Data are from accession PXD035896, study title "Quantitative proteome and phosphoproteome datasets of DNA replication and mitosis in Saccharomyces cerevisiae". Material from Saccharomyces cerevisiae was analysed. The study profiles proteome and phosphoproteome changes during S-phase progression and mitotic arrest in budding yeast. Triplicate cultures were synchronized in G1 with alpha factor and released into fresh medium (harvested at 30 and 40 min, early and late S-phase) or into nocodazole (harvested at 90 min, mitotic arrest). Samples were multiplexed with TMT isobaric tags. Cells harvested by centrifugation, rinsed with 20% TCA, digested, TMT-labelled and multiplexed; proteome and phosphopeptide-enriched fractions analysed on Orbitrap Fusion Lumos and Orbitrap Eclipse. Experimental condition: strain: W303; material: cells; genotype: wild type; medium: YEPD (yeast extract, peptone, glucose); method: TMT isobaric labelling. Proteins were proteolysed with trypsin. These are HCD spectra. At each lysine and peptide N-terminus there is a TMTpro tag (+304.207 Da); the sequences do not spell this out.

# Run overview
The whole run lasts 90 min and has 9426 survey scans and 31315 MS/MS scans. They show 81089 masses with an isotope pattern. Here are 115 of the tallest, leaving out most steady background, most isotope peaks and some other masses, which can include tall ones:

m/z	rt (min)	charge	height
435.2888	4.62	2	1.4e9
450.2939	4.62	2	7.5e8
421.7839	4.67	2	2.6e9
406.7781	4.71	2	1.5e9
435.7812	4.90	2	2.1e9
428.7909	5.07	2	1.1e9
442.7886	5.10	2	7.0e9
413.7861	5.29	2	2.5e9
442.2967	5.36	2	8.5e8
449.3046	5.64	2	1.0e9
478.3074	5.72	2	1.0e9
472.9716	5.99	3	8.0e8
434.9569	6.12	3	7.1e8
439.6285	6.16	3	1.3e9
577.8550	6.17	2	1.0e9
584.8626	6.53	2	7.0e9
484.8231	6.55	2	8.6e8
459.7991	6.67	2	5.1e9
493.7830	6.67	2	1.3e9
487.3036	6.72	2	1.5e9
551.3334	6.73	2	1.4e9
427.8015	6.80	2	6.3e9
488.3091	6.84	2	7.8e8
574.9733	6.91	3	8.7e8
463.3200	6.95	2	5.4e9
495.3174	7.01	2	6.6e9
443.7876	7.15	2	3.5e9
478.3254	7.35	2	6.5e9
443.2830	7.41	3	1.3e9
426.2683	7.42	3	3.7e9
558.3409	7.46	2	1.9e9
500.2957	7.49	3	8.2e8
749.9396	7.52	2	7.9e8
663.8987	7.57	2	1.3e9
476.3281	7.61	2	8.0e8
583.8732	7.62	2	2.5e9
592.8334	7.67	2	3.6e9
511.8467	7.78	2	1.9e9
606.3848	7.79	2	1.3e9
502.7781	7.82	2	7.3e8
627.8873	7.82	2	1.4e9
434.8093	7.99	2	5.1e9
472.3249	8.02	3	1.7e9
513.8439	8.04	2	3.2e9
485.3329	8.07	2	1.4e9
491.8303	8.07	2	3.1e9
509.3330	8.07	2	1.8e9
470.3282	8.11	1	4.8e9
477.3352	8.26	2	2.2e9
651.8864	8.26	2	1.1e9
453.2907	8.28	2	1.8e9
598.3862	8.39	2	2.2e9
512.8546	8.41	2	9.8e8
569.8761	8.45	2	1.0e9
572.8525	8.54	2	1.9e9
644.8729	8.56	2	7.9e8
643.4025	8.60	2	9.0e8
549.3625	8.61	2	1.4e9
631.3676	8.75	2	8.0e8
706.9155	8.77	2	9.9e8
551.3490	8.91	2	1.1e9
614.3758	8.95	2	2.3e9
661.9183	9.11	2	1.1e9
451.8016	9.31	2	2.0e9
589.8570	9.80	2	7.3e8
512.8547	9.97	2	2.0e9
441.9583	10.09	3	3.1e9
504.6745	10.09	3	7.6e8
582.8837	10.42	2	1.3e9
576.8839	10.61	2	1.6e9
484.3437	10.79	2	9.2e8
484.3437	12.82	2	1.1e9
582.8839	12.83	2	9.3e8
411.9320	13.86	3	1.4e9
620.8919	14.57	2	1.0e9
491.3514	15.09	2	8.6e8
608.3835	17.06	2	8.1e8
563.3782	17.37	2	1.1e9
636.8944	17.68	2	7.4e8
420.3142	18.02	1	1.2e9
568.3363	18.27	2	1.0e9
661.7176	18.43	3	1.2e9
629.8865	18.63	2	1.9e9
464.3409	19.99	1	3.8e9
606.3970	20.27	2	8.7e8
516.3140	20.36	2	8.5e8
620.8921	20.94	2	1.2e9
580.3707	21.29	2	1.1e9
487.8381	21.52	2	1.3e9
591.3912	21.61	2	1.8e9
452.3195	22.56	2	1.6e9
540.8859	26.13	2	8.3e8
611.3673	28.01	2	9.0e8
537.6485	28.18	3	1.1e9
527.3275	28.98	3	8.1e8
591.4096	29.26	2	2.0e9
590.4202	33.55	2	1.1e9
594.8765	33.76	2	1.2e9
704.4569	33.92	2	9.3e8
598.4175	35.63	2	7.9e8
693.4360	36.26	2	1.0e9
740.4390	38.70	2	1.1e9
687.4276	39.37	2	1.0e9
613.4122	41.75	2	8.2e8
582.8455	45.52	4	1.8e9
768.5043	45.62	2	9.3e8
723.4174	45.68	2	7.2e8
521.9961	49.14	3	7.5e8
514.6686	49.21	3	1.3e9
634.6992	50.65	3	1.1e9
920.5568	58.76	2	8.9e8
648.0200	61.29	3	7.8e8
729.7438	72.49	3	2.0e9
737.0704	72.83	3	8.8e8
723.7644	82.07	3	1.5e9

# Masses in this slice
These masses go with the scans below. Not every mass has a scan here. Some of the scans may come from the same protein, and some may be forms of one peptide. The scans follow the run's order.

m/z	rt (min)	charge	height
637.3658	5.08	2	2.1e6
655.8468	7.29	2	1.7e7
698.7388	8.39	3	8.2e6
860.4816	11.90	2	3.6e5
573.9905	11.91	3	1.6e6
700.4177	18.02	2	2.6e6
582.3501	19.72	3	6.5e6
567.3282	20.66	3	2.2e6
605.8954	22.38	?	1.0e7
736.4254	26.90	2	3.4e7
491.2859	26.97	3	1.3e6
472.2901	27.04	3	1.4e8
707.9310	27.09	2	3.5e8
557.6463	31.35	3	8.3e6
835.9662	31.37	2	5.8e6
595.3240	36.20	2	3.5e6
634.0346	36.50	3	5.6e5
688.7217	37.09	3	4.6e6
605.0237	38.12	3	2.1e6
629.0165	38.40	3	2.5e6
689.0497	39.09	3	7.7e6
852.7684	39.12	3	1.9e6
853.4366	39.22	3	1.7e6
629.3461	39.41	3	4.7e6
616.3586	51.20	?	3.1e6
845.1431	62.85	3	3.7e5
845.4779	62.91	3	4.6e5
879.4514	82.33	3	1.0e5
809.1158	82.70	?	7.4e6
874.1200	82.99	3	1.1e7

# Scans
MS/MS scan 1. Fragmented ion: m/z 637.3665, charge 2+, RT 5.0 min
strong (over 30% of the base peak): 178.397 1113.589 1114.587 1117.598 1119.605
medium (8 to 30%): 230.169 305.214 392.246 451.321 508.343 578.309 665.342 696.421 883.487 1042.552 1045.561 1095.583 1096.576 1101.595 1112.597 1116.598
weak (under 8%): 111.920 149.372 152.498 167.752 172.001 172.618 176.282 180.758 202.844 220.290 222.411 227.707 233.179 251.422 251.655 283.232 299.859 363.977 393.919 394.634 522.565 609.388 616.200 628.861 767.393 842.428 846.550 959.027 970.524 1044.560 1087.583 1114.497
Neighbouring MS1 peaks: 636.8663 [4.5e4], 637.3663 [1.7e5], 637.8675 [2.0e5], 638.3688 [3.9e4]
Likeliest peptide: SGESTGK [probable, 90%]
Protein: Ubiquitin-binding protein CUE5 (CUE5, Q08412)
Assignments: [(578.309, "b3"), (696.421, "y4"), (305.214, "tag ion"), (451.321, "y1"), (665.342, "b4"), (392.246, "b1"), (508.343, "y2"), (609.388, "y3")]

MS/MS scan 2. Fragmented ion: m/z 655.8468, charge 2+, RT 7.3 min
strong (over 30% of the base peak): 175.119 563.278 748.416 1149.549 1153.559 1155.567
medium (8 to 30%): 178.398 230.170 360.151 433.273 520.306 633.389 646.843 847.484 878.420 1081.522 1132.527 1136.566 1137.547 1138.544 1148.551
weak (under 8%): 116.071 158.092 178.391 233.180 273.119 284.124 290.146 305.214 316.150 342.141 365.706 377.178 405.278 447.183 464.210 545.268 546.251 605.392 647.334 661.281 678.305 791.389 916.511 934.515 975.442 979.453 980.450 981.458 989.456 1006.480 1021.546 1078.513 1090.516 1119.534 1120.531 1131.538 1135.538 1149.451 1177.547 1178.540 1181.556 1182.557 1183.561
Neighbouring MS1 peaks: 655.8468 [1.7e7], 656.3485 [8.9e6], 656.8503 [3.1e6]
Likeliest peptide: QSLDVSSDR [secure, 99%]
Protein: Large ribosomal subunit protein uL24B (RPL26B, P53221) (or a close relative)
Assignments: [(563.278, "y5"), (175.119, "y1"), (748.416, "b4"), (878.420, "y8"), (1136.566, "b8"), (433.273, "b1"), (847.484, "b5"), (520.306, "b2"), (360.151, "y3-NH3"), (633.389, "b3"), (646.843, "parent-H2O²⁺"), (464.210, "y4"), (447.183, "y4-NH3"), (158.092, "y1-NH3"), (305.214, "tag ion"), (678.305, "y6"), (405.278, "a1"), (934.515, "b6"), (273.119, "y2-NH3"), (377.178, "y3"), (545.268, "y5-H2O"), (661.281, "y6-NH3"), (316.150, "int SLD"), (546.251, "y5-NH3"), (916.511, "b6-H2O"), (791.389, "y7"), (290.146, "y2"), (605.392, "a3"), (647.334, "parent-NH3²⁺"), (1021.546, "b7")]

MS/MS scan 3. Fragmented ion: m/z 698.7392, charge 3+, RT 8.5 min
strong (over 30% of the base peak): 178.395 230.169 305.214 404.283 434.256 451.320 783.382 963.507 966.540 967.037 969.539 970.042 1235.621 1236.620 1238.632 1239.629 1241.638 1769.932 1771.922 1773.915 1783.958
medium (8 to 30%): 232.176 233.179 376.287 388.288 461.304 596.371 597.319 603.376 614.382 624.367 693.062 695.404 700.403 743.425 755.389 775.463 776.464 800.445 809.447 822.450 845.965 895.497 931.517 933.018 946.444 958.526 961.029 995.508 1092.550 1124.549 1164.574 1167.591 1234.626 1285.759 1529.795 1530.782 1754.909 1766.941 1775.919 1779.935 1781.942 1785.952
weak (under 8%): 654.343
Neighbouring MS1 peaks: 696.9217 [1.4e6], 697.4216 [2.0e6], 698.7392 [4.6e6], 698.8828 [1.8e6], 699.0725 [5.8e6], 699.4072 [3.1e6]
Likeliest peptide: VGYANGEESKK [secure, 99%]
Protein: Peptide methionine sulfoxide reductase (MXR1, P40029)
Assignments: [(451.320, "y1"), (305.214, "tag ion"), (404.283, "b1"), (845.965, "y10²⁺"), (624.367, "b3"), (376.287, "a1"), (695.404, "b4"), (995.508, "b7"), (461.304, "b2"), (596.371, "a3"), (1124.549, "b8"), (809.447, "b5"), (822.450, "b10²⁺"), (700.403, "y7²⁺"), (1285.759, "y6"), (693.062, "parent-NH3³⁺")]

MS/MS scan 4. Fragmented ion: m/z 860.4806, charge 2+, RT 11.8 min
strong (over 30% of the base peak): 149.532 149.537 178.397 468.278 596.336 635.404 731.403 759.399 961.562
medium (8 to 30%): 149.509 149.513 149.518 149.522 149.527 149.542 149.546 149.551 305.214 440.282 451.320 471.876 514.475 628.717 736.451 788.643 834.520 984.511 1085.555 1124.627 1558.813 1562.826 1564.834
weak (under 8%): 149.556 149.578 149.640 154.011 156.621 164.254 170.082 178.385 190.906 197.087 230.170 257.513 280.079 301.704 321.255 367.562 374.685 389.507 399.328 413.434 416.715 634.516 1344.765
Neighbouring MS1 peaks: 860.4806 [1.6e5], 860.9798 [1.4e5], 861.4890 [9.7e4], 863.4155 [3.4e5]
Likeliest peptide: YQYPQTPSK [secure, 99%]
Protein: Congo red hypersensitive protein 2 (UTR2, P32623)
Assignments: [(635.404, "y3"), (961.562, "y6"), (596.336, "b2"), (759.399, "b3"), (468.278, "b1"), (731.403, "a3"), (736.451, "y4"), (440.282, "a1"), (305.214, "tag ion"), (1124.627, "y7"), (451.320, "y1"), (984.511, "b5"), (1085.555, "b6")]

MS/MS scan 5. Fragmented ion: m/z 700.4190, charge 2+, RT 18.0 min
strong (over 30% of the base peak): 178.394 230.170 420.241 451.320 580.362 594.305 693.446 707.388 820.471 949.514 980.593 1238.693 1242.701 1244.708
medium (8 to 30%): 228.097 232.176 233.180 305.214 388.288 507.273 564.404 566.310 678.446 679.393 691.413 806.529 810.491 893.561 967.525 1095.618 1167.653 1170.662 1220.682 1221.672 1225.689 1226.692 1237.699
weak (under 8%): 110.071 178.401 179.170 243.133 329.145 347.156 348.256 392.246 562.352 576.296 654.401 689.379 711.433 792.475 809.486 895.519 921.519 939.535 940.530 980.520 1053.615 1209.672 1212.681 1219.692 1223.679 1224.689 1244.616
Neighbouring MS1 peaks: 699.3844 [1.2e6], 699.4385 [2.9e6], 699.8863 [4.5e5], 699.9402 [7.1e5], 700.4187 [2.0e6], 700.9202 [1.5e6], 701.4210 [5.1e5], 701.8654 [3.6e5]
Likeliest peptide: DSSLLEK [secure, 99%]
Protein: Ubiquitin-binding protein CUE5 (CUE5, Q08412)
Assignments: [(451.320, "y1"), (949.514, "b6"), (707.388, "b4"), (820.471, "b5"), (420.241, "b1"), (980.593, "y6"), (693.446, "y3"), (580.362, "y2"), (594.305, "b3"), (305.214, "tag ion"), (679.393, "a4"), (691.413, "parent-H2O²⁺"), (507.273, "b2"), (893.561, "y5"), (806.529, "y4"), (566.310, "a3"), (921.519, "a6"), (689.379, "b4-H2O"), (792.475, "a5"), (576.296, "b3-H2O"), (562.352, "y2-H2O"), (243.133, "int LE"), (392.246, "a1")]

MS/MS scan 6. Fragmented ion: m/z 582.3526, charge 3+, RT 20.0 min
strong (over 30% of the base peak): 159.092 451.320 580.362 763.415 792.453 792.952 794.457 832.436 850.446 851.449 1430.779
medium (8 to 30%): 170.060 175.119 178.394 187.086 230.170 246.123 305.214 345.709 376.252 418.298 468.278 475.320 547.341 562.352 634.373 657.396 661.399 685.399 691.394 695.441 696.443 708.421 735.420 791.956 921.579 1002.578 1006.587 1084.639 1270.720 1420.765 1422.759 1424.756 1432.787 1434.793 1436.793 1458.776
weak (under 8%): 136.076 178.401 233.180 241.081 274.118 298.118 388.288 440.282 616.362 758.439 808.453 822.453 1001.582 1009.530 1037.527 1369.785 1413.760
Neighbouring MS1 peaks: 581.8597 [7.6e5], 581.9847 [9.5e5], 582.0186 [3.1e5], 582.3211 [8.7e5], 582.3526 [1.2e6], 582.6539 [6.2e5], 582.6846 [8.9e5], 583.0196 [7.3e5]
Likeliest peptide: AVWYGKVSAR [secure, 98%]
Protein: Congo red hypersensitive protein 2 (UTR2, P32623)
Assignments: [(159.092, "immonium W"), (175.119, "y1"), (305.214, "tag ion"), (475.320, "b2"), (376.252, "b1"), (1270.720, "y8"), (657.396, "b6²⁺"), (1084.639, "y7"), (685.399, "y9²⁺"), (921.579, "y6"), (661.399, "b3"), (136.076, "immonium Y"), (1369.785, "y9")]

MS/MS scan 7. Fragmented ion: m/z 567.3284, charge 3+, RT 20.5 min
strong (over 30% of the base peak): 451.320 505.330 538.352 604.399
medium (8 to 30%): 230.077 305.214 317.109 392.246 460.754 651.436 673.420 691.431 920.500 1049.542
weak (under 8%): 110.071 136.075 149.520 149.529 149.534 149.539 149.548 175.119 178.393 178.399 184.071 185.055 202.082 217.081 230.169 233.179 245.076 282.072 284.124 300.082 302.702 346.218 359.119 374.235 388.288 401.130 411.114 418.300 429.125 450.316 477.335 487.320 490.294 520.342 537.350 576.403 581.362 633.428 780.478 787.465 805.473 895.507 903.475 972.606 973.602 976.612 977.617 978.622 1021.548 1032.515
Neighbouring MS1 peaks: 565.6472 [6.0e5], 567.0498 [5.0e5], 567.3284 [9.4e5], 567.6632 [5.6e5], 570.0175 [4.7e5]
Likeliest peptide: SIVSNDELSK [secure, 99%]
Protein: Cell wall protein ECM33 (ECM33, P38248)
Assignments: [(538.352, "y2"), (604.399, "b3"), (505.330, "b2"), (451.320, "y1"), (651.436, "y3"), (1049.542, "b7"), (920.500, "b6"), (691.431, "b4"), (317.109, "int SND"), (392.246, "b1"), (673.420, "b4-H2O"), (230.077, "int ND"), (305.214, "tag ion"), (202.082, "int SN"), (245.076, "int DE"), (805.473, "b5"), (477.335, "a2"), (780.478, "y4"), (1021.548, "a7"), (487.320, "b2-H2O"), (1032.515, "b7-NH3"), (576.403, "a3"), (520.342, "y2-H2O"), (184.071, "int SN-H2O"), (633.428, "y3-H2O"), (217.081, "int DE-CO"), (895.507, "y5"), (359.119, "int NDE"), (903.475, "b6-NH3"), (787.465, "b5-H2O")]

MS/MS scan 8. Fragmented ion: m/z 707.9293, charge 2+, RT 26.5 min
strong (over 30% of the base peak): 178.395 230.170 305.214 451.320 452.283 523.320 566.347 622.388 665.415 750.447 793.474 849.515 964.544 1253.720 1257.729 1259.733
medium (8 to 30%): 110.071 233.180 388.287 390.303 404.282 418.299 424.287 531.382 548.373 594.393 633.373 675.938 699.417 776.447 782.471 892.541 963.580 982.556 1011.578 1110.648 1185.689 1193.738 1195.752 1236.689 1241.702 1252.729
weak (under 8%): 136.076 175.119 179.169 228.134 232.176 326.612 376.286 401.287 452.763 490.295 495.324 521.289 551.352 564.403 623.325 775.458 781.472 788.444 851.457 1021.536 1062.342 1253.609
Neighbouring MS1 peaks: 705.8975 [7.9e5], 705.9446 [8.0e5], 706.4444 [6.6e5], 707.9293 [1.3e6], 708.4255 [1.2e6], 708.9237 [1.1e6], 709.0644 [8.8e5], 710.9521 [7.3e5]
Likeliest peptide: FAVQVDK [secure, 99%]
Protein: Large ribosomal subunit protein uL24B (RPL26B, P53221) (or a close relative)
Assignments: [(451.320, "y1"), (622.388, "b3"), (750.447, "b4"), (452.283, "b1"), (523.320, "b2"), (305.214, "tag ion"), (964.544, "b6"), (793.474, "y4"), (665.415, "y3"), (849.515, "b5"), (566.347, "y2"), (424.287, "a1"), (963.580, "y6"), (892.541, "y5"), (594.393, "a3"), (776.447, "y4-NH3"), (699.417, "parent-NH3²⁺"), (495.324, "a2"), (228.134, "int VQ"), (775.458, "y4-H2O")]

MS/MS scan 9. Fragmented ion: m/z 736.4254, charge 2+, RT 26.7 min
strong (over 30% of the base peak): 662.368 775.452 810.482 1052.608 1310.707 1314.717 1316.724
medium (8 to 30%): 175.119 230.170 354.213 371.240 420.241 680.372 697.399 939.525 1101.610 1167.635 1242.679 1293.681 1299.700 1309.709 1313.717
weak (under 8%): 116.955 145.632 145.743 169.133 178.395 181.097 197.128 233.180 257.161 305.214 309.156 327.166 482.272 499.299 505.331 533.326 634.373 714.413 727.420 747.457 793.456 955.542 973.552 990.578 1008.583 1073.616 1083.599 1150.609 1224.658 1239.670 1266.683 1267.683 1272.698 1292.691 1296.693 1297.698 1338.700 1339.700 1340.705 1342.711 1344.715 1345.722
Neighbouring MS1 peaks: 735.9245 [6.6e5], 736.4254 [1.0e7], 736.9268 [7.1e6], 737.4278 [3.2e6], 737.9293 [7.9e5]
Likeliest peptide: DIELPTQPVR [secure, 99%]
Protein: Ubiquitin-binding protein CUE5 (CUE5, Q08412)
Assignments: [(1052.608, "y9"), (810.482, "y7"), (775.452, "b4"), (662.368, "b3"), (420.241, "b1"), (697.399, "y6"), (354.213, "y3-NH3"), (175.119, "y1"), (939.525, "y8"), (371.240, "y3"), (1101.610, "b7"), (680.372, "y6-NH3"), (533.326, "b2"), (327.166, "int PTQ"), (973.552, "b6"), (747.457, "a4"), (309.156, "int PTQ-H2O"), (727.420, "parent-H2O²⁺"), (955.542, "b6-H2O"), (499.299, "y4"), (634.373, "a3"), (197.128, "int PV"), (169.133, "int PV-CO"), (305.214, "tag ion"), (257.161, "y2-NH3"), (1083.599, "b7-H2O"), (482.272, "y4-NH3"), (793.456, "y7-NH3"), (1073.616, "a7"), (505.331, "a2")]

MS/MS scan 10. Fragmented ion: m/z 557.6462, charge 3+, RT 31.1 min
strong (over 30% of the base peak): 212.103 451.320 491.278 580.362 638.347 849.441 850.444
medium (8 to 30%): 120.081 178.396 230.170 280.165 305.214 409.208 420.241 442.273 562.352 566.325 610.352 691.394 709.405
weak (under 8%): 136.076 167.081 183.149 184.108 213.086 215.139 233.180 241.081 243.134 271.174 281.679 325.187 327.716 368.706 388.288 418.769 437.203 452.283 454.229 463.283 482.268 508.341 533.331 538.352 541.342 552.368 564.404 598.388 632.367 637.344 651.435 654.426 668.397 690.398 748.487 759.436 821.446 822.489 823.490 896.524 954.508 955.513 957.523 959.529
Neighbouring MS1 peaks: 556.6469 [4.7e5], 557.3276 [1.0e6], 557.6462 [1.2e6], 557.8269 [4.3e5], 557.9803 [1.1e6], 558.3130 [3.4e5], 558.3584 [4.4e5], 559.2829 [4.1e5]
Likeliest peptide: DAFPNLEEK [secure, 99%]
Protein: Ubiquitin-binding protein CUE5 (CUE5, Q08412)
Assignments: [(638.347, "b3"), (451.320, "y1"), (491.278, "b2"), (580.362, "y2"), (212.103, "int PN"), (850.444, "b5 M+1"), (849.441, "b5"), (709.405, "y3"), (610.352, "a3"), (120.081, "immonium F"), (420.241, "b1"), (305.214, "tag ion"), (562.352, "y2-H2O"), (691.394, "y3-H2O"), (325.187, "int PNL"), (463.283, "a2"), (184.108, "int PN-CO"), (822.489, "y4"), (215.139, "int LE-CO"), (821.446, "a5"), (281.679, "y2-H2O²⁺"), (454.229, "int PNLE"), (243.134, "int LE")]

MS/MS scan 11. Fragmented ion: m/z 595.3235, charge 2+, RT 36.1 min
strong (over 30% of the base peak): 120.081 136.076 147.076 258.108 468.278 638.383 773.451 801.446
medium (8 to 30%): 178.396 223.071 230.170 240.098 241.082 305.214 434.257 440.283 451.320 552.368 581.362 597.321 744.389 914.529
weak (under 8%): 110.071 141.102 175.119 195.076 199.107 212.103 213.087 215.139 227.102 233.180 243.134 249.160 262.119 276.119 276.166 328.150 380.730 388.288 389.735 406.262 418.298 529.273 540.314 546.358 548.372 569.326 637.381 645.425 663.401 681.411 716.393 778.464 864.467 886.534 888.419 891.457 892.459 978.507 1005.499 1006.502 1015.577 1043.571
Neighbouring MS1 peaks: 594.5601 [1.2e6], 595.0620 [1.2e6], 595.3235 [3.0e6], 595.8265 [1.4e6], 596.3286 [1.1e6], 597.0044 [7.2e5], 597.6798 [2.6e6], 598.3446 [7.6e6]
Likeliest peptide: YLGYLEQ [secure, 98%]
Protein: Alpha-S1-casein (CSN1S1, P02662, Bos taurus), a common contaminant
Assignments: [(801.446, "b4"), (638.383, "b3"), (773.451, "a4"), (147.076, "y1"), (468.278, "b1"), (258.108, "y2-H2O"), (136.076, "immonium Y"), (581.362, "b2"), (914.529, "b5"), (440.283, "a1"), (305.214, "tag ion"), (886.534, "a5"), (1043.571, "b6"), (243.134, "int LE"), (276.119, "y2"), (215.139, "int LE-CO"), (1015.577, "a6")]

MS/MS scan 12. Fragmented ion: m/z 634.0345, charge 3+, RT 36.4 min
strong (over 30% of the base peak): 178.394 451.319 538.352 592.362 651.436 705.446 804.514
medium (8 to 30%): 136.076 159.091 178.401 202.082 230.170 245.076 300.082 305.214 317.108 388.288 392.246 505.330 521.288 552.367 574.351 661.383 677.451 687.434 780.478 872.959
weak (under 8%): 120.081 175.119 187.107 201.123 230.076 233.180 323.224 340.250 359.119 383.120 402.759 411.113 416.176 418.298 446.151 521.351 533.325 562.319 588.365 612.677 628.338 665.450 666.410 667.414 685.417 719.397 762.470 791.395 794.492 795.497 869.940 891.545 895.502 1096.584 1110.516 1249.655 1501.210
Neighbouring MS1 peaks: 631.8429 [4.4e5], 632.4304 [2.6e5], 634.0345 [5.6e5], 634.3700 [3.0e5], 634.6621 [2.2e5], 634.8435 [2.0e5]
Against scan 7, this peptide measures about 200.12 Da heavier. Shared peaks include that scan's b1, b2, y1, y2, y3, y4 and y5. Moved by the same mass: scan 7's b3 to 804.514 (b5 here), b4 to 891.545 (b6 here), b7 to 1249.655 (b9 here).
Likeliest peptide: SLSIVSNDELSK [secure, 99%]
Protein: Cell wall protein ECM33 (ECM33, P38248)
Assignments: [(538.352, "y2"), (705.446, "b4"), (592.362, "b3"), (451.319, "y1"), (804.514, "b5"), (651.436, "y3"), (574.351, "b3-H2O"), (687.434, "b4-H2O"), (317.108, "int SND"), (677.451, "a4"), (305.214, "tag ion"), (780.478, "y4"), (245.076, "int DE"), (202.082, "int SN"), (505.330, "b2"), (392.246, "b1"), (895.502, "y5"), (1249.655, "b9"), (762.470, "y4-H2O"), (230.076, "int ND"), (446.151, "int SNDE"), (891.545, "b6"), (201.123, "int LS"), (416.176, "int VSND"), (1096.584, "y7"), (187.107, "int VS"), (359.119, "int NDE")]

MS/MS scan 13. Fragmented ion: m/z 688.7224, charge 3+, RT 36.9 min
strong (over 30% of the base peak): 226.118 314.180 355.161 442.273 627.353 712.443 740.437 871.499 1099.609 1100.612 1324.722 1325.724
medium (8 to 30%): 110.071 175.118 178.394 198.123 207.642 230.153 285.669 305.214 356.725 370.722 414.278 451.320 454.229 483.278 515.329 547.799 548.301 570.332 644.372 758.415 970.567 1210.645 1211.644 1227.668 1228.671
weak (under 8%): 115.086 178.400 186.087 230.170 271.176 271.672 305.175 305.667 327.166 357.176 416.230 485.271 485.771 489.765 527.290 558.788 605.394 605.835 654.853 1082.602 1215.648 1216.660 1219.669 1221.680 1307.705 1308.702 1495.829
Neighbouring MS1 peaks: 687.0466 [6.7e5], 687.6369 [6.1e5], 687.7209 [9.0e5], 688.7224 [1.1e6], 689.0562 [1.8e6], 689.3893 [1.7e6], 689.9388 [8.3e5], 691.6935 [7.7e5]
Likeliest peptide: HQGLPQEVLNENLLR [secure, 99%]
Protein: Alpha-S1-casein (CSN1S1, P02662, Bos taurus), a common contaminant
Assignments: [(314.180, "b3²⁺"), (740.437, "b4"), (1100.612, "y9 M+1"), (442.273, "b1"), (627.353, "b3"), (871.499, "y7"), (1099.609, "y9"), (1324.722, "y11"), (226.118, "int PQ"), (712.443, "a4"), (355.161, "int PQE"), (970.567, "y8"), (758.415, "y6"), (285.669, "b2²⁺"), (370.722, "b4²⁺"), (1228.671, "y10 M+1"), (175.118, "y1"), (1227.668, "y10"), (548.301, "b7²⁺ M+1"), (414.278, "a1"), (570.332, "b2"), (547.799, "b7²⁺"), (515.329, "y4"), (1210.645, "y10-NH3"), (305.214, "tag ion"), (644.372, "y5"), (198.123, "int PQ-CO"), (454.229, "int PQEV"), (483.278, "b6²⁺"), (110.071, "immonium H"), (305.175, "b3-H2O²⁺"), (305.667, "b3-NH3²⁺"), (1308.702, "y11-NH3 M+1"), (271.176, "y2-NH3"), (357.176, "int QEV"), (1307.705, "y11-NH3"), (186.087, "int QG")]

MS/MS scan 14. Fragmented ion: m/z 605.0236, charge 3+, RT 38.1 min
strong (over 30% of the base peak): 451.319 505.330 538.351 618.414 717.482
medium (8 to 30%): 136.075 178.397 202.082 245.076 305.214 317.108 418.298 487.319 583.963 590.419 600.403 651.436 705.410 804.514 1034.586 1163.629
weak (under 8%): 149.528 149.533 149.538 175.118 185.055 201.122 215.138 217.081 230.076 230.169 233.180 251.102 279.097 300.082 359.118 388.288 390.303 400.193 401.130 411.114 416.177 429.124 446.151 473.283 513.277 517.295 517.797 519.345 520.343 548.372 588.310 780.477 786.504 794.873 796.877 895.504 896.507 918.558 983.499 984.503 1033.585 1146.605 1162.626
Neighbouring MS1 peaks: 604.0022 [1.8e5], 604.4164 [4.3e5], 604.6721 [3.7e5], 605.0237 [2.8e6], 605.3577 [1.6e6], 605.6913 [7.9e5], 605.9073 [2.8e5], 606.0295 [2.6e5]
Compared with scan 12, the neutral mass is about 87.03 Da lighter. Recurring here: that scan's y1, y2, y3, y4 and y5. Shifted by that mass: that scan's b2 to 418.298 (b1 here), b3 to 505.330 (b2 here), b4 to 618.414 (b3 here), b5 to 717.482 (b4 here), b6 to 804.514 (b5 here).
Likeliest peptide: LSIVSNDELSK [secure, 99%]
Protein: Cell wall protein ECM33 (ECM33, P38248)
Assignments: [(538.351, "y2"), (618.414, "b3"), (717.482, "b4"), (451.319, "y1"), (505.330, "b2"), (651.436, "y3"), (418.298, "b1"), (317.108, "int SND"), (600.403, "b3-H2O"), (245.076, "int DE"), (305.214, "tag ion"), (804.514, "b5"), (202.082, "int SN"), (590.419, "a3"), (487.319, "b2-H2O"), (230.076, "int ND"), (1162.626, "b8"), (1033.585, "b7"), (786.504, "b5-H2O"), (780.477, "y4"), (896.507, "y5 M+1"), (390.303, "a1"), (895.504, "y5"), (446.151, "int SNDE"), (918.558, "b6"), (520.343, "y2-H2O"), (359.118, "int NDE"), (416.177, "int VSND"), (217.081, "int DE-CO"), (201.122, "int SI")]

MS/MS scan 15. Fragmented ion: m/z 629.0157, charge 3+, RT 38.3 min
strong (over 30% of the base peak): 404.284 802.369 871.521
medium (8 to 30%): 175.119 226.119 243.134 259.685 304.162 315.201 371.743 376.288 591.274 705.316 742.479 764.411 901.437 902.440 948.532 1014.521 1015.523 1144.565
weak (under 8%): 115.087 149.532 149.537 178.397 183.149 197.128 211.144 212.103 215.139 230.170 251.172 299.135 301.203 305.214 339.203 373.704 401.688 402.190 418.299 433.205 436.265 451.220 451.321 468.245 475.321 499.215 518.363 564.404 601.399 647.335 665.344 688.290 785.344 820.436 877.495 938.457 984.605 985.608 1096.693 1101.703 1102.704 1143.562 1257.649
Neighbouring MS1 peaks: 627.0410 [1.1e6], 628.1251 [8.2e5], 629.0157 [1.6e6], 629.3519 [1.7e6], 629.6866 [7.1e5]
Likeliest peptide: VPQLEIVPNSAEER [secure, 99%]
Protein: Alpha-S1-casein (CSN1S1, P02662, Bos taurus), a common contaminant
Assignments: [(802.369, "y7"), (404.284, "b1"), (871.521, "b5"), (902.440, "y8 M+1"), (901.437, "y8"), (1015.523, "y9 M+1"), (1014.521, "y9"), (175.119, "y1"), (226.119, "int PQ"), (243.134, "int LE"), (742.479, "b4"), (304.162, "y2"), (705.316, "y6"), (591.274, "y5"), (376.288, "a1"), (468.245, "int PQLE"), (401.688, "y7²⁺"), (785.344, "y7-NH3"), (1143.562, "y10"), (985.608, "b6 M+1"), (984.605, "b6"), (305.214, "tag ion"), (212.103, "int PN"), (299.135, "int PNS"), (601.399, "a3"), (215.139, "int LE-CO"), (688.290, "y6-NH3"), (339.203, "int PQL"), (433.205, "y3"), (197.128, "int VP"), (499.215, "int PNSAE"), (451.220, "y8²⁺")]

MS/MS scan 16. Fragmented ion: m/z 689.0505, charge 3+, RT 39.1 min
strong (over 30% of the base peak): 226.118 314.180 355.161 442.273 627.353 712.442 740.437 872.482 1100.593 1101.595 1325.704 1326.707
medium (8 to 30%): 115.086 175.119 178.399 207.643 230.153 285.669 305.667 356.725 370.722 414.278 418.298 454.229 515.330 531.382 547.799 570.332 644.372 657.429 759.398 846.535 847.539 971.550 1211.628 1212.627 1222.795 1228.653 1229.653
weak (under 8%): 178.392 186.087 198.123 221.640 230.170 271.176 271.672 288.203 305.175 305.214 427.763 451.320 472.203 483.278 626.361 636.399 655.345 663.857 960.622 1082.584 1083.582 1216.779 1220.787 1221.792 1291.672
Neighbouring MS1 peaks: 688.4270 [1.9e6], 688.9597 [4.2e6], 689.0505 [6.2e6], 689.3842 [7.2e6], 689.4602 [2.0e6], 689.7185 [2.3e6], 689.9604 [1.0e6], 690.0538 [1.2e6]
Against scan 13, the neutral mass is about 0.98 Da heavier. Shared peaks include that scan's b3²⁺, b4, b4²⁺, b6²⁺, b7²⁺, y1, y4 and y5. Shifted by that mass: that scan's y6 to 759.398, y7 to 872.482, y8 to 971.550, y9 to 1100.593, y10 to 1228.653.
Likeliest peptide: HQGLPQEVLN[Deamidated]ENLLR [secure, 99%]
Protein: Alpha-S1-casein (CSN1S1, P02662, Bos taurus), a common contaminant
Assignments: [(314.180, "b3²⁺"), (740.437, "b4"), (627.353, "b3"), (1101.595, "y9 M+1"), (872.482, "y7"), (1100.593, "y9"), (442.273, "b1"), (1325.704, "y11"), (712.442, "a4"), (226.118, "int PQ"), (355.161, "int PQE"), (971.550, "y8"), (285.669, "b2²⁺"), (759.398, "y6"), (644.372, "y5"), (1212.627, "y10-NH3 M+1"), (370.722, "b4²⁺"), (1229.653, "y10 M+1"), (570.332, "b2"), (175.119, "y1"), (1211.628, "y10-NH3"), (414.278, "a1"), (515.330, "y4"), (1228.653, "y10"), (547.799, "b7²⁺"), (305.667, "b3-NH3²⁺"), (454.229, "int PQEV"), (483.278, "b6²⁺"), (305.214, "tag ion"), (198.123, "int PQ-CO"), (1083.582, "y9-H2O M+1"), (1082.584, "y9-H2O"), (186.087, "int QG"), (221.640, "b1²⁺"), (626.361, "y5-H2O"), (472.203, "int LN[Deamidated]EN"), (271.176, "y2-NH3"), (288.203, "y2"), (305.175, "b3-H2O²⁺")]

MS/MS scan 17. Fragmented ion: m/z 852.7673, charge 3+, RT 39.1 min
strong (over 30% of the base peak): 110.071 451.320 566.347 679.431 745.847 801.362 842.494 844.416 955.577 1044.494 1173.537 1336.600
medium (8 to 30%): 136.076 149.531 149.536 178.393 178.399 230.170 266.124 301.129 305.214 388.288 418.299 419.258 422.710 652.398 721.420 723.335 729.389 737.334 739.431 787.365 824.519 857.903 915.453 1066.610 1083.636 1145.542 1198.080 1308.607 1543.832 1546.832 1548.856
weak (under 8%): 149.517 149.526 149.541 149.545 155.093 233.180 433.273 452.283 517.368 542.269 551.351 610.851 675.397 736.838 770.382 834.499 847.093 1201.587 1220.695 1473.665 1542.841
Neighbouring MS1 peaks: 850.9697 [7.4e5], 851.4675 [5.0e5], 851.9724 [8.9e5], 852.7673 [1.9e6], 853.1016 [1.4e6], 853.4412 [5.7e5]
Likeliest peptide: NFYDAEEYHQLYLDK [secure, 99%]
Protein: Peptide methionine sulfoxide reductase (MXR1, P40029)
Assignments: [(1173.537, "b7"), (1336.600, "b8"), (842.494, "y4"), (110.071, "immonium H"), (451.320, "y1"), (844.416, "b4"), (679.431, "y3"), (955.577, "y5"), (1044.494, "b6"), (801.362, "b10²⁺"), (566.347, "y2"), (136.076, "immonium Y"), (737.334, "b9²⁺"), (915.453, "b5"), (1083.636, "y6"), (305.214, "tag ion"), (266.124, "int HQ"), (857.903, "b11²⁺"), (729.389, "b3"), (419.258, "b1"), (1066.610, "y6-NH3"), (1308.607, "a8"), (1145.542, "a7"), (301.129, "int YH"), (1220.695, "y7"), (1473.665, "b9"), (847.093, "parent-NH3³⁺"), (542.269, "int YHQL"), (610.851, "y7²⁺")]

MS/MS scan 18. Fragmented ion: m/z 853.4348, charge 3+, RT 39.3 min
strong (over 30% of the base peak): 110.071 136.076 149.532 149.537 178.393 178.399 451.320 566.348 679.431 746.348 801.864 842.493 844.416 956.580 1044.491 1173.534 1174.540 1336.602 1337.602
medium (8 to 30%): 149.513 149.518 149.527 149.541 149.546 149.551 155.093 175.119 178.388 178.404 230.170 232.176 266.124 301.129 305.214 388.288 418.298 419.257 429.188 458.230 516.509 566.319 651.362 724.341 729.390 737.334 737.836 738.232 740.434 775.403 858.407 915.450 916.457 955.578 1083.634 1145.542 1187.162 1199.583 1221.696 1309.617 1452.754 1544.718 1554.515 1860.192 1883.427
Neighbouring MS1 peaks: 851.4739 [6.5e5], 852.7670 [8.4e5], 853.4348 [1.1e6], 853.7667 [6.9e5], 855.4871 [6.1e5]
Likeliest peptide: NFYDAEEYHQLYLDK at M+2 [probable, 95%]
Protein: Peptide methionine sulfoxide reductase (MXR1, P40029)
Assignments: [(110.071, "immonium H"), (1174.540, "b7 M+1"), (1173.534, "b7"), (451.320, "y1"), (844.416, "b4"), (842.493, "y4"), (1337.602, "b8 M+1"), (566.348, "y2"), (1336.602, "b8"), (136.076, "immonium Y"), (679.431, "y3"), (956.580, "y5 M+1"), (1044.491, "b6"), (305.214, "tag ion"), (955.578, "y5"), (419.257, "b1"), (916.457, "b5 M+1"), (1083.634, "y6"), (266.124, "int HQ"), (737.836, "b9²⁺ M+1"), (729.390, "b3"), (915.450, "b5"), (1145.542, "a7"), (301.129, "int YH"), (429.188, "int YHQ"), (737.334, "b9²⁺")]

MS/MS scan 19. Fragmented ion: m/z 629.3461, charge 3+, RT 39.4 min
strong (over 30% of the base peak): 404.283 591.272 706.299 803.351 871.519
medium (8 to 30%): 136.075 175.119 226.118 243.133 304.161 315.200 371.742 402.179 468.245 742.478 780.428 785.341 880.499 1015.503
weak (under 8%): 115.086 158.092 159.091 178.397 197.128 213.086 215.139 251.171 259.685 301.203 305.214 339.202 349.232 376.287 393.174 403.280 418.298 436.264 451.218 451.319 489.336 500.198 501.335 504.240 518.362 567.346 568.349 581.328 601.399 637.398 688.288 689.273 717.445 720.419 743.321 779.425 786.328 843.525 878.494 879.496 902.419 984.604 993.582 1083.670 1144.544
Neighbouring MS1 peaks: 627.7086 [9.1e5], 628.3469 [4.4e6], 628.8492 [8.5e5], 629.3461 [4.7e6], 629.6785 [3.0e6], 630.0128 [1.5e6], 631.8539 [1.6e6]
Relative to scan 15, the neutral mass is about 0.99 Da heavier. Recurring here: scan 15's b1, b4, b5, b6, y1, y2 and y5. Shifted by that mass, divided by the ion's charge: that scan's y6 to 706.299, y7 to 803.351, y7²⁺ to 402.179, y8 to 902.419, y9 to 1015.503.
Likeliest peptide: VPQLEIVPN[Deamidated]SAEER [secure, 99%]
Protein: Alpha-S1-casein (CSN1S1, P02662, Bos taurus), a common contaminant
Assignments: [(803.351, "y7"), (404.283, "b1"), (871.519, "b5"), (591.272, "y5"), (706.299, "y6"), (402.179, "y7²⁺"), (742.478, "b4"), (785.341, "y7-H2O"), (243.133, "int LE"), (304.161, "y2"), (226.118, "int PQ"), (175.119, "y1"), (1015.503, "y9"), (468.245, "int PQLE"), (984.604, "b6"), (376.287, "a1"), (786.328, "y7-NH3"), (902.419, "y8"), (689.273, "y6-NH3"), (305.214, "tag ion"), (215.139, "int LE-CO"), (213.086, "int PN[Deamidated]"), (1144.544, "y10"), (601.399, "a3"), (1083.670, "b7"), (504.240, "y4"), (688.288, "y6-H2O"), (843.525, "a5"), (339.202, "int PQL"), (501.335, "b2"), (581.328, "int PQLEI"), (393.174, "y7-H2O²⁺"), (197.128, "int VP"), (500.198, "int PN[Deamidated]SAE"), (158.092, "y1-NH3")]

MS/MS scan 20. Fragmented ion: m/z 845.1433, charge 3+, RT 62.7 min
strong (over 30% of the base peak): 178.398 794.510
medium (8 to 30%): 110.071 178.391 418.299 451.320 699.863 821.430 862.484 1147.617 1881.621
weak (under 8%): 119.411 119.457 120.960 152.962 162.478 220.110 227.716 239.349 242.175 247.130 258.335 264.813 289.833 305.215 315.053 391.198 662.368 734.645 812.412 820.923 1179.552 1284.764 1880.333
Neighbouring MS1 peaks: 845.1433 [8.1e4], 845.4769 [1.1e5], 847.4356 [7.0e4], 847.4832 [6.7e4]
Likeliest peptide: LEDLSPSTHNLEVPFVK [secure, 99%]
Protein: Eukaryotic translation initiation factor 5A-2 (ANB1, P19211)
Assignments: [(794.510, "y4"), (699.863, "b10²⁺"), (451.320, "y1"), (862.484, "b5"), (110.071, "immonium H"), (1147.617, "b8"), (418.299, "b1"), (662.368, "b3"), (820.923, "b12²⁺"), (812.412, "b12-NH3²⁺"), (305.215, "tag ion")]

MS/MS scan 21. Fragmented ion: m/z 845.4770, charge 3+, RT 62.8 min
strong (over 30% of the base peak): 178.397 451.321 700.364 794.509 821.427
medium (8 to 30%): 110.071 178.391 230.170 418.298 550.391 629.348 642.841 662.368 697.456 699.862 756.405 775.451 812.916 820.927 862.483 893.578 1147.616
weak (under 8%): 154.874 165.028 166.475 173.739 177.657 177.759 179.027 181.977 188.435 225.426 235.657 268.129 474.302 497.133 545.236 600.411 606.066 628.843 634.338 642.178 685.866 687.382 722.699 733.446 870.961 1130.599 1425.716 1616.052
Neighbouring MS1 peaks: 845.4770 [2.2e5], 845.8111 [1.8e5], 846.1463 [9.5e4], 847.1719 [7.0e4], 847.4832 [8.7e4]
Likeliest peptide: LEDLSPSTHNLEVPFVK at M+1 [secure, 99%]
Protein: Eukaryotic translation initiation factor 5A-2 (ANB1, P19211)
Assignments: [(794.509, "y4"), (821.427, "b12²⁺ M+1"), (700.364, "b10²⁺ M+1"), (451.321, "y1"), (862.483, "b5"), (699.862, "b10²⁺"), (110.071, "immonium H"), (662.368, "b3"), (820.927, "b12²⁺"), (756.405, "b11²⁺"), (775.451, "b4"), (642.841, "b9²⁺"), (1147.616, "b8"), (893.578, "y5"), (550.391, "y2"), (418.298, "b1"), (697.456, "y3")]

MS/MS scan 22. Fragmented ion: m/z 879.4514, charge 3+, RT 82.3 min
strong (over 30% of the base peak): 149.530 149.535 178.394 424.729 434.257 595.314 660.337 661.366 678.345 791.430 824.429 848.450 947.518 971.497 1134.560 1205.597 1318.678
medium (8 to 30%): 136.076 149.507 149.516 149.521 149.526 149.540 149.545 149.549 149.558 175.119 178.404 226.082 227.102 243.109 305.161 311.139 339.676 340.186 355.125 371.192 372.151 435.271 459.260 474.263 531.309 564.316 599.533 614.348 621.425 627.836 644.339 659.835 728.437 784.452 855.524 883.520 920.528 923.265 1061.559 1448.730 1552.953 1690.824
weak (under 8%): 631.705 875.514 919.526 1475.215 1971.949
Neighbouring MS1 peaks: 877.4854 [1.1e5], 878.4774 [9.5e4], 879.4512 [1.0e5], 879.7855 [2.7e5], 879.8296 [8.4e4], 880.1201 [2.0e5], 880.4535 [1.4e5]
Likeliest peptide: EPM[Oxidation]IGVNQELAYFYPELFR [secure, 99%]
Protein: Alpha-S1-casein (CSN1S1, P02662, Bos taurus), a common contaminant
Assignments: [(434.257, "b1"), (1205.597, "y9"), (1134.560, "y8"), (678.345, "b3"), (947.518, "b6"), (971.497, "y7"), (824.429, "y6"), (661.366, "y5"), (1318.678, "parent²⁺"), (848.450, "b5"), (791.430, "b4"), (660.337, "b3-H2O"), (372.151, "int NQE"), (243.109, "int NQ"), (784.452, "b5-CH4SO"), (136.076, "immonium Y"), (175.119, "y1"), (644.339, "y5-NH3"), (1061.559, "b7"), (227.102, "int PE"), (531.309, "b2"), (883.520, "b6-CH4SO"), (311.139, "int YF"), (340.186, "int PEL"), (614.348, "b3-CH4SO"), (305.161, "y2-NH3"), (564.316, "y4"), (371.192, "int QEL"), (920.528, "a6 M+1"), (435.271, "y3"), (919.526, "a6")]

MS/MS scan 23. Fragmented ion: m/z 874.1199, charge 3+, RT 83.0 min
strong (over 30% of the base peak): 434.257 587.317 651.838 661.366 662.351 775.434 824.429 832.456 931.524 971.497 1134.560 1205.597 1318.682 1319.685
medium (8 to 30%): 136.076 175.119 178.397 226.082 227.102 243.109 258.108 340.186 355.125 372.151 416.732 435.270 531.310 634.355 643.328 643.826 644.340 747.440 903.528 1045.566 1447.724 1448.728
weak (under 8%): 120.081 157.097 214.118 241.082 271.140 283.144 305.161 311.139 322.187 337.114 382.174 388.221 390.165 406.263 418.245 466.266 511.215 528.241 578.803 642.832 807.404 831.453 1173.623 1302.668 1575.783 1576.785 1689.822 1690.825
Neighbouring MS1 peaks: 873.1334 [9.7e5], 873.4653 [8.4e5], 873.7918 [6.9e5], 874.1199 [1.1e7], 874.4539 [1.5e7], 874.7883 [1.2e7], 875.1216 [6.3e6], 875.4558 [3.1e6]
Relative to scan 22, the neutral mass is about 15.99 Da lighter. The peaks in common include that scan's b2, y1, y3, y5, y6, y7, y8 and y9. Shifted by that mass: scan 22's b3 to 662.351, b4 to 775.434, b5 to 832.456, b6 to 931.524, b7 to 1045.566.
Likeliest peptide: EPMIGVNQELAYFYPELFR [secure, 99%]
Protein: Alpha-S1-casein (CSN1S1, P02662, Bos taurus), a common contaminant
Assignments: [(832.456, "b5"), (662.351, "b3"), (434.257, "b1"), (1134.560, "y8"), (775.434, "b4"), (931.524, "b6"), (1205.597, "y9"), (971.497, "y7"), (661.366, "y5"), (824.429, "y6"), (1319.685, "y10 M+1"), (1318.682, "y10"), (243.109, "int NQ"), (1045.566, "b7"), (372.151, "int NQE"), (175.119, "y1"), (644.340, "b3-H2O"), (1448.728, "y11 M+1"), (1447.724, "y11"), (258.108, "int QE"), (634.355, "a3"), (136.076, "immonium Y"), (340.186, "int PEL"), (435.270, "y3"), (227.102, "int PE"), (747.440, "a4"), (903.528, "a6"), (531.310, "b2"), (283.144, "int YF-CO"), (1302.668, "b9"), (271.140, "int GVN"), (1690.825, "y13 M+1"), (322.187, "y2"), (406.263, "a1"), (311.139, "int YF"), (1576.785, "y12 M+1"), (807.404, "y6-NH3"), (120.081, "immonium F"), (382.174, "int AYF"), (1575.783, "y12"), (157.097, "int GV"), (390.165, "int YPE"), (305.161, "y2-NH3"), (418.245, "y3-NH3"), (1173.623, "b8"), (214.118, "int VN"), (1689.822, "y13")]

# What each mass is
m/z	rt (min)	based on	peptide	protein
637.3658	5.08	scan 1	SGESTGK	CUE5
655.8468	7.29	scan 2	QSLDVSSDR	RPL26B (or a close relative)
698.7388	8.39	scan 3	VGYANGEESKK	MXR1
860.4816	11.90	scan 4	YQYPQTPSK	UTR2
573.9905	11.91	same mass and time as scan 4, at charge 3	YQYPQTPSK	UTR2
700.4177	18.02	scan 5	DSSLLEK	CUE5
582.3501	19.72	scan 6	AVWYGKVSAR	UTR2
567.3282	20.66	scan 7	SIVSNDELSK	ECM33
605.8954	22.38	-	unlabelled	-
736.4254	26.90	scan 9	DIELPTQPVR	CUE5
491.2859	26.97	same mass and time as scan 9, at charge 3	DIELPTQPVR	CUE5
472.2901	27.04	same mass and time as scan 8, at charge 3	FAVQVDK	RPL26B (or a close relative)
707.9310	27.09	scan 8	FAVQVDK	RPL26B (or a close relative)
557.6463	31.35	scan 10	DAFPNLEEK	CUE5
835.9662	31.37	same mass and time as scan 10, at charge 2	DAFPNLEEK	CUE5
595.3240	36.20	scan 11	YLGYLEQ	CSN1S1 of Bos taurus, a contaminant
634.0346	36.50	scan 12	SLSIVSNDELSK	ECM33
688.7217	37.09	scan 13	HQGLPQEVLNENLLR	CSN1S1 of Bos taurus, a contaminant
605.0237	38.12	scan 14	LSIVSNDELSK	ECM33
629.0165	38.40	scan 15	VPQLEIVPNSAEER	CSN1S1 of Bos taurus, a contaminant
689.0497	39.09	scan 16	HQGLPQEVLN[Deamidated]ENLLR	CSN1S1 of Bos taurus, a contaminant
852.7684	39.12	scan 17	NFYDAEEYHQLYLDK	MXR1
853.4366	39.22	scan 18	NFYDAEEYHQLYLDK at M+2	MXR1
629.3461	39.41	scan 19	VPQLEIVPN[Deamidated]SAEER	CSN1S1 of Bos taurus, a contaminant
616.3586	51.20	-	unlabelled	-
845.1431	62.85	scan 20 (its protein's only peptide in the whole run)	LEDLSPSTHNLEVPFVK	ANB1 (rests on one peptide)
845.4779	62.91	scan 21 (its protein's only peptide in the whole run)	LEDLSPSTHNLEVPFVK at M+1	ANB1 (rests on one peptide)
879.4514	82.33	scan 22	EPM[Oxidation]IGVNQELAYFYPELFR	CSN1S1 of Bos taurus, a contaminant
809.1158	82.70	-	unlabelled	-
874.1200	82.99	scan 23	EPMIGVNQELAYFYPELFR	CSN1S1 of Bos taurus, a contaminant

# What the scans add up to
- Scans 1, 5, 9 and 10: 4 peptides of Ubiquitin-binding protein CUE5 (CUE5, Q08412). These scans cover residues 9-15, 107-115, 146-155 and 348-354 of its 411 residues.
- Scans 2 and 8: 2 peptides of Large ribosomal subunit protein uL24B (RPL26B, P53221). These scans cover residues 4-12 and 78-84 of its 127 residues. Each could also come from a close relative.
- Scans 3, 17 and 18: 2 peptides of Peptide methionine sulfoxide reductase (MXR1, P40029). These scans cover residues 46-56 and 155-169 of its 184 residues.
- Scans 4 and 6: 2 peptides of Congo red hypersensitive protein 2 (UTR2, P32623). These scans cover residues 135-144 and 243-251 of its 467 residues.
- Scans 7, 12 and 14: 3 peptides of Cell wall protein ECM33 (ECM33, P38248). These scans cover residues 251-262 of its 429 residues.
- Scans 11, 13, 15, 16, 19, 22 and 23: 4 peptides of Alpha-S1-casein (CSN1S1, P02662, Bos taurus), a common contaminant. These scans cover residues 23-37, 106-112, 121-134 and 148-166 of its 214 residues.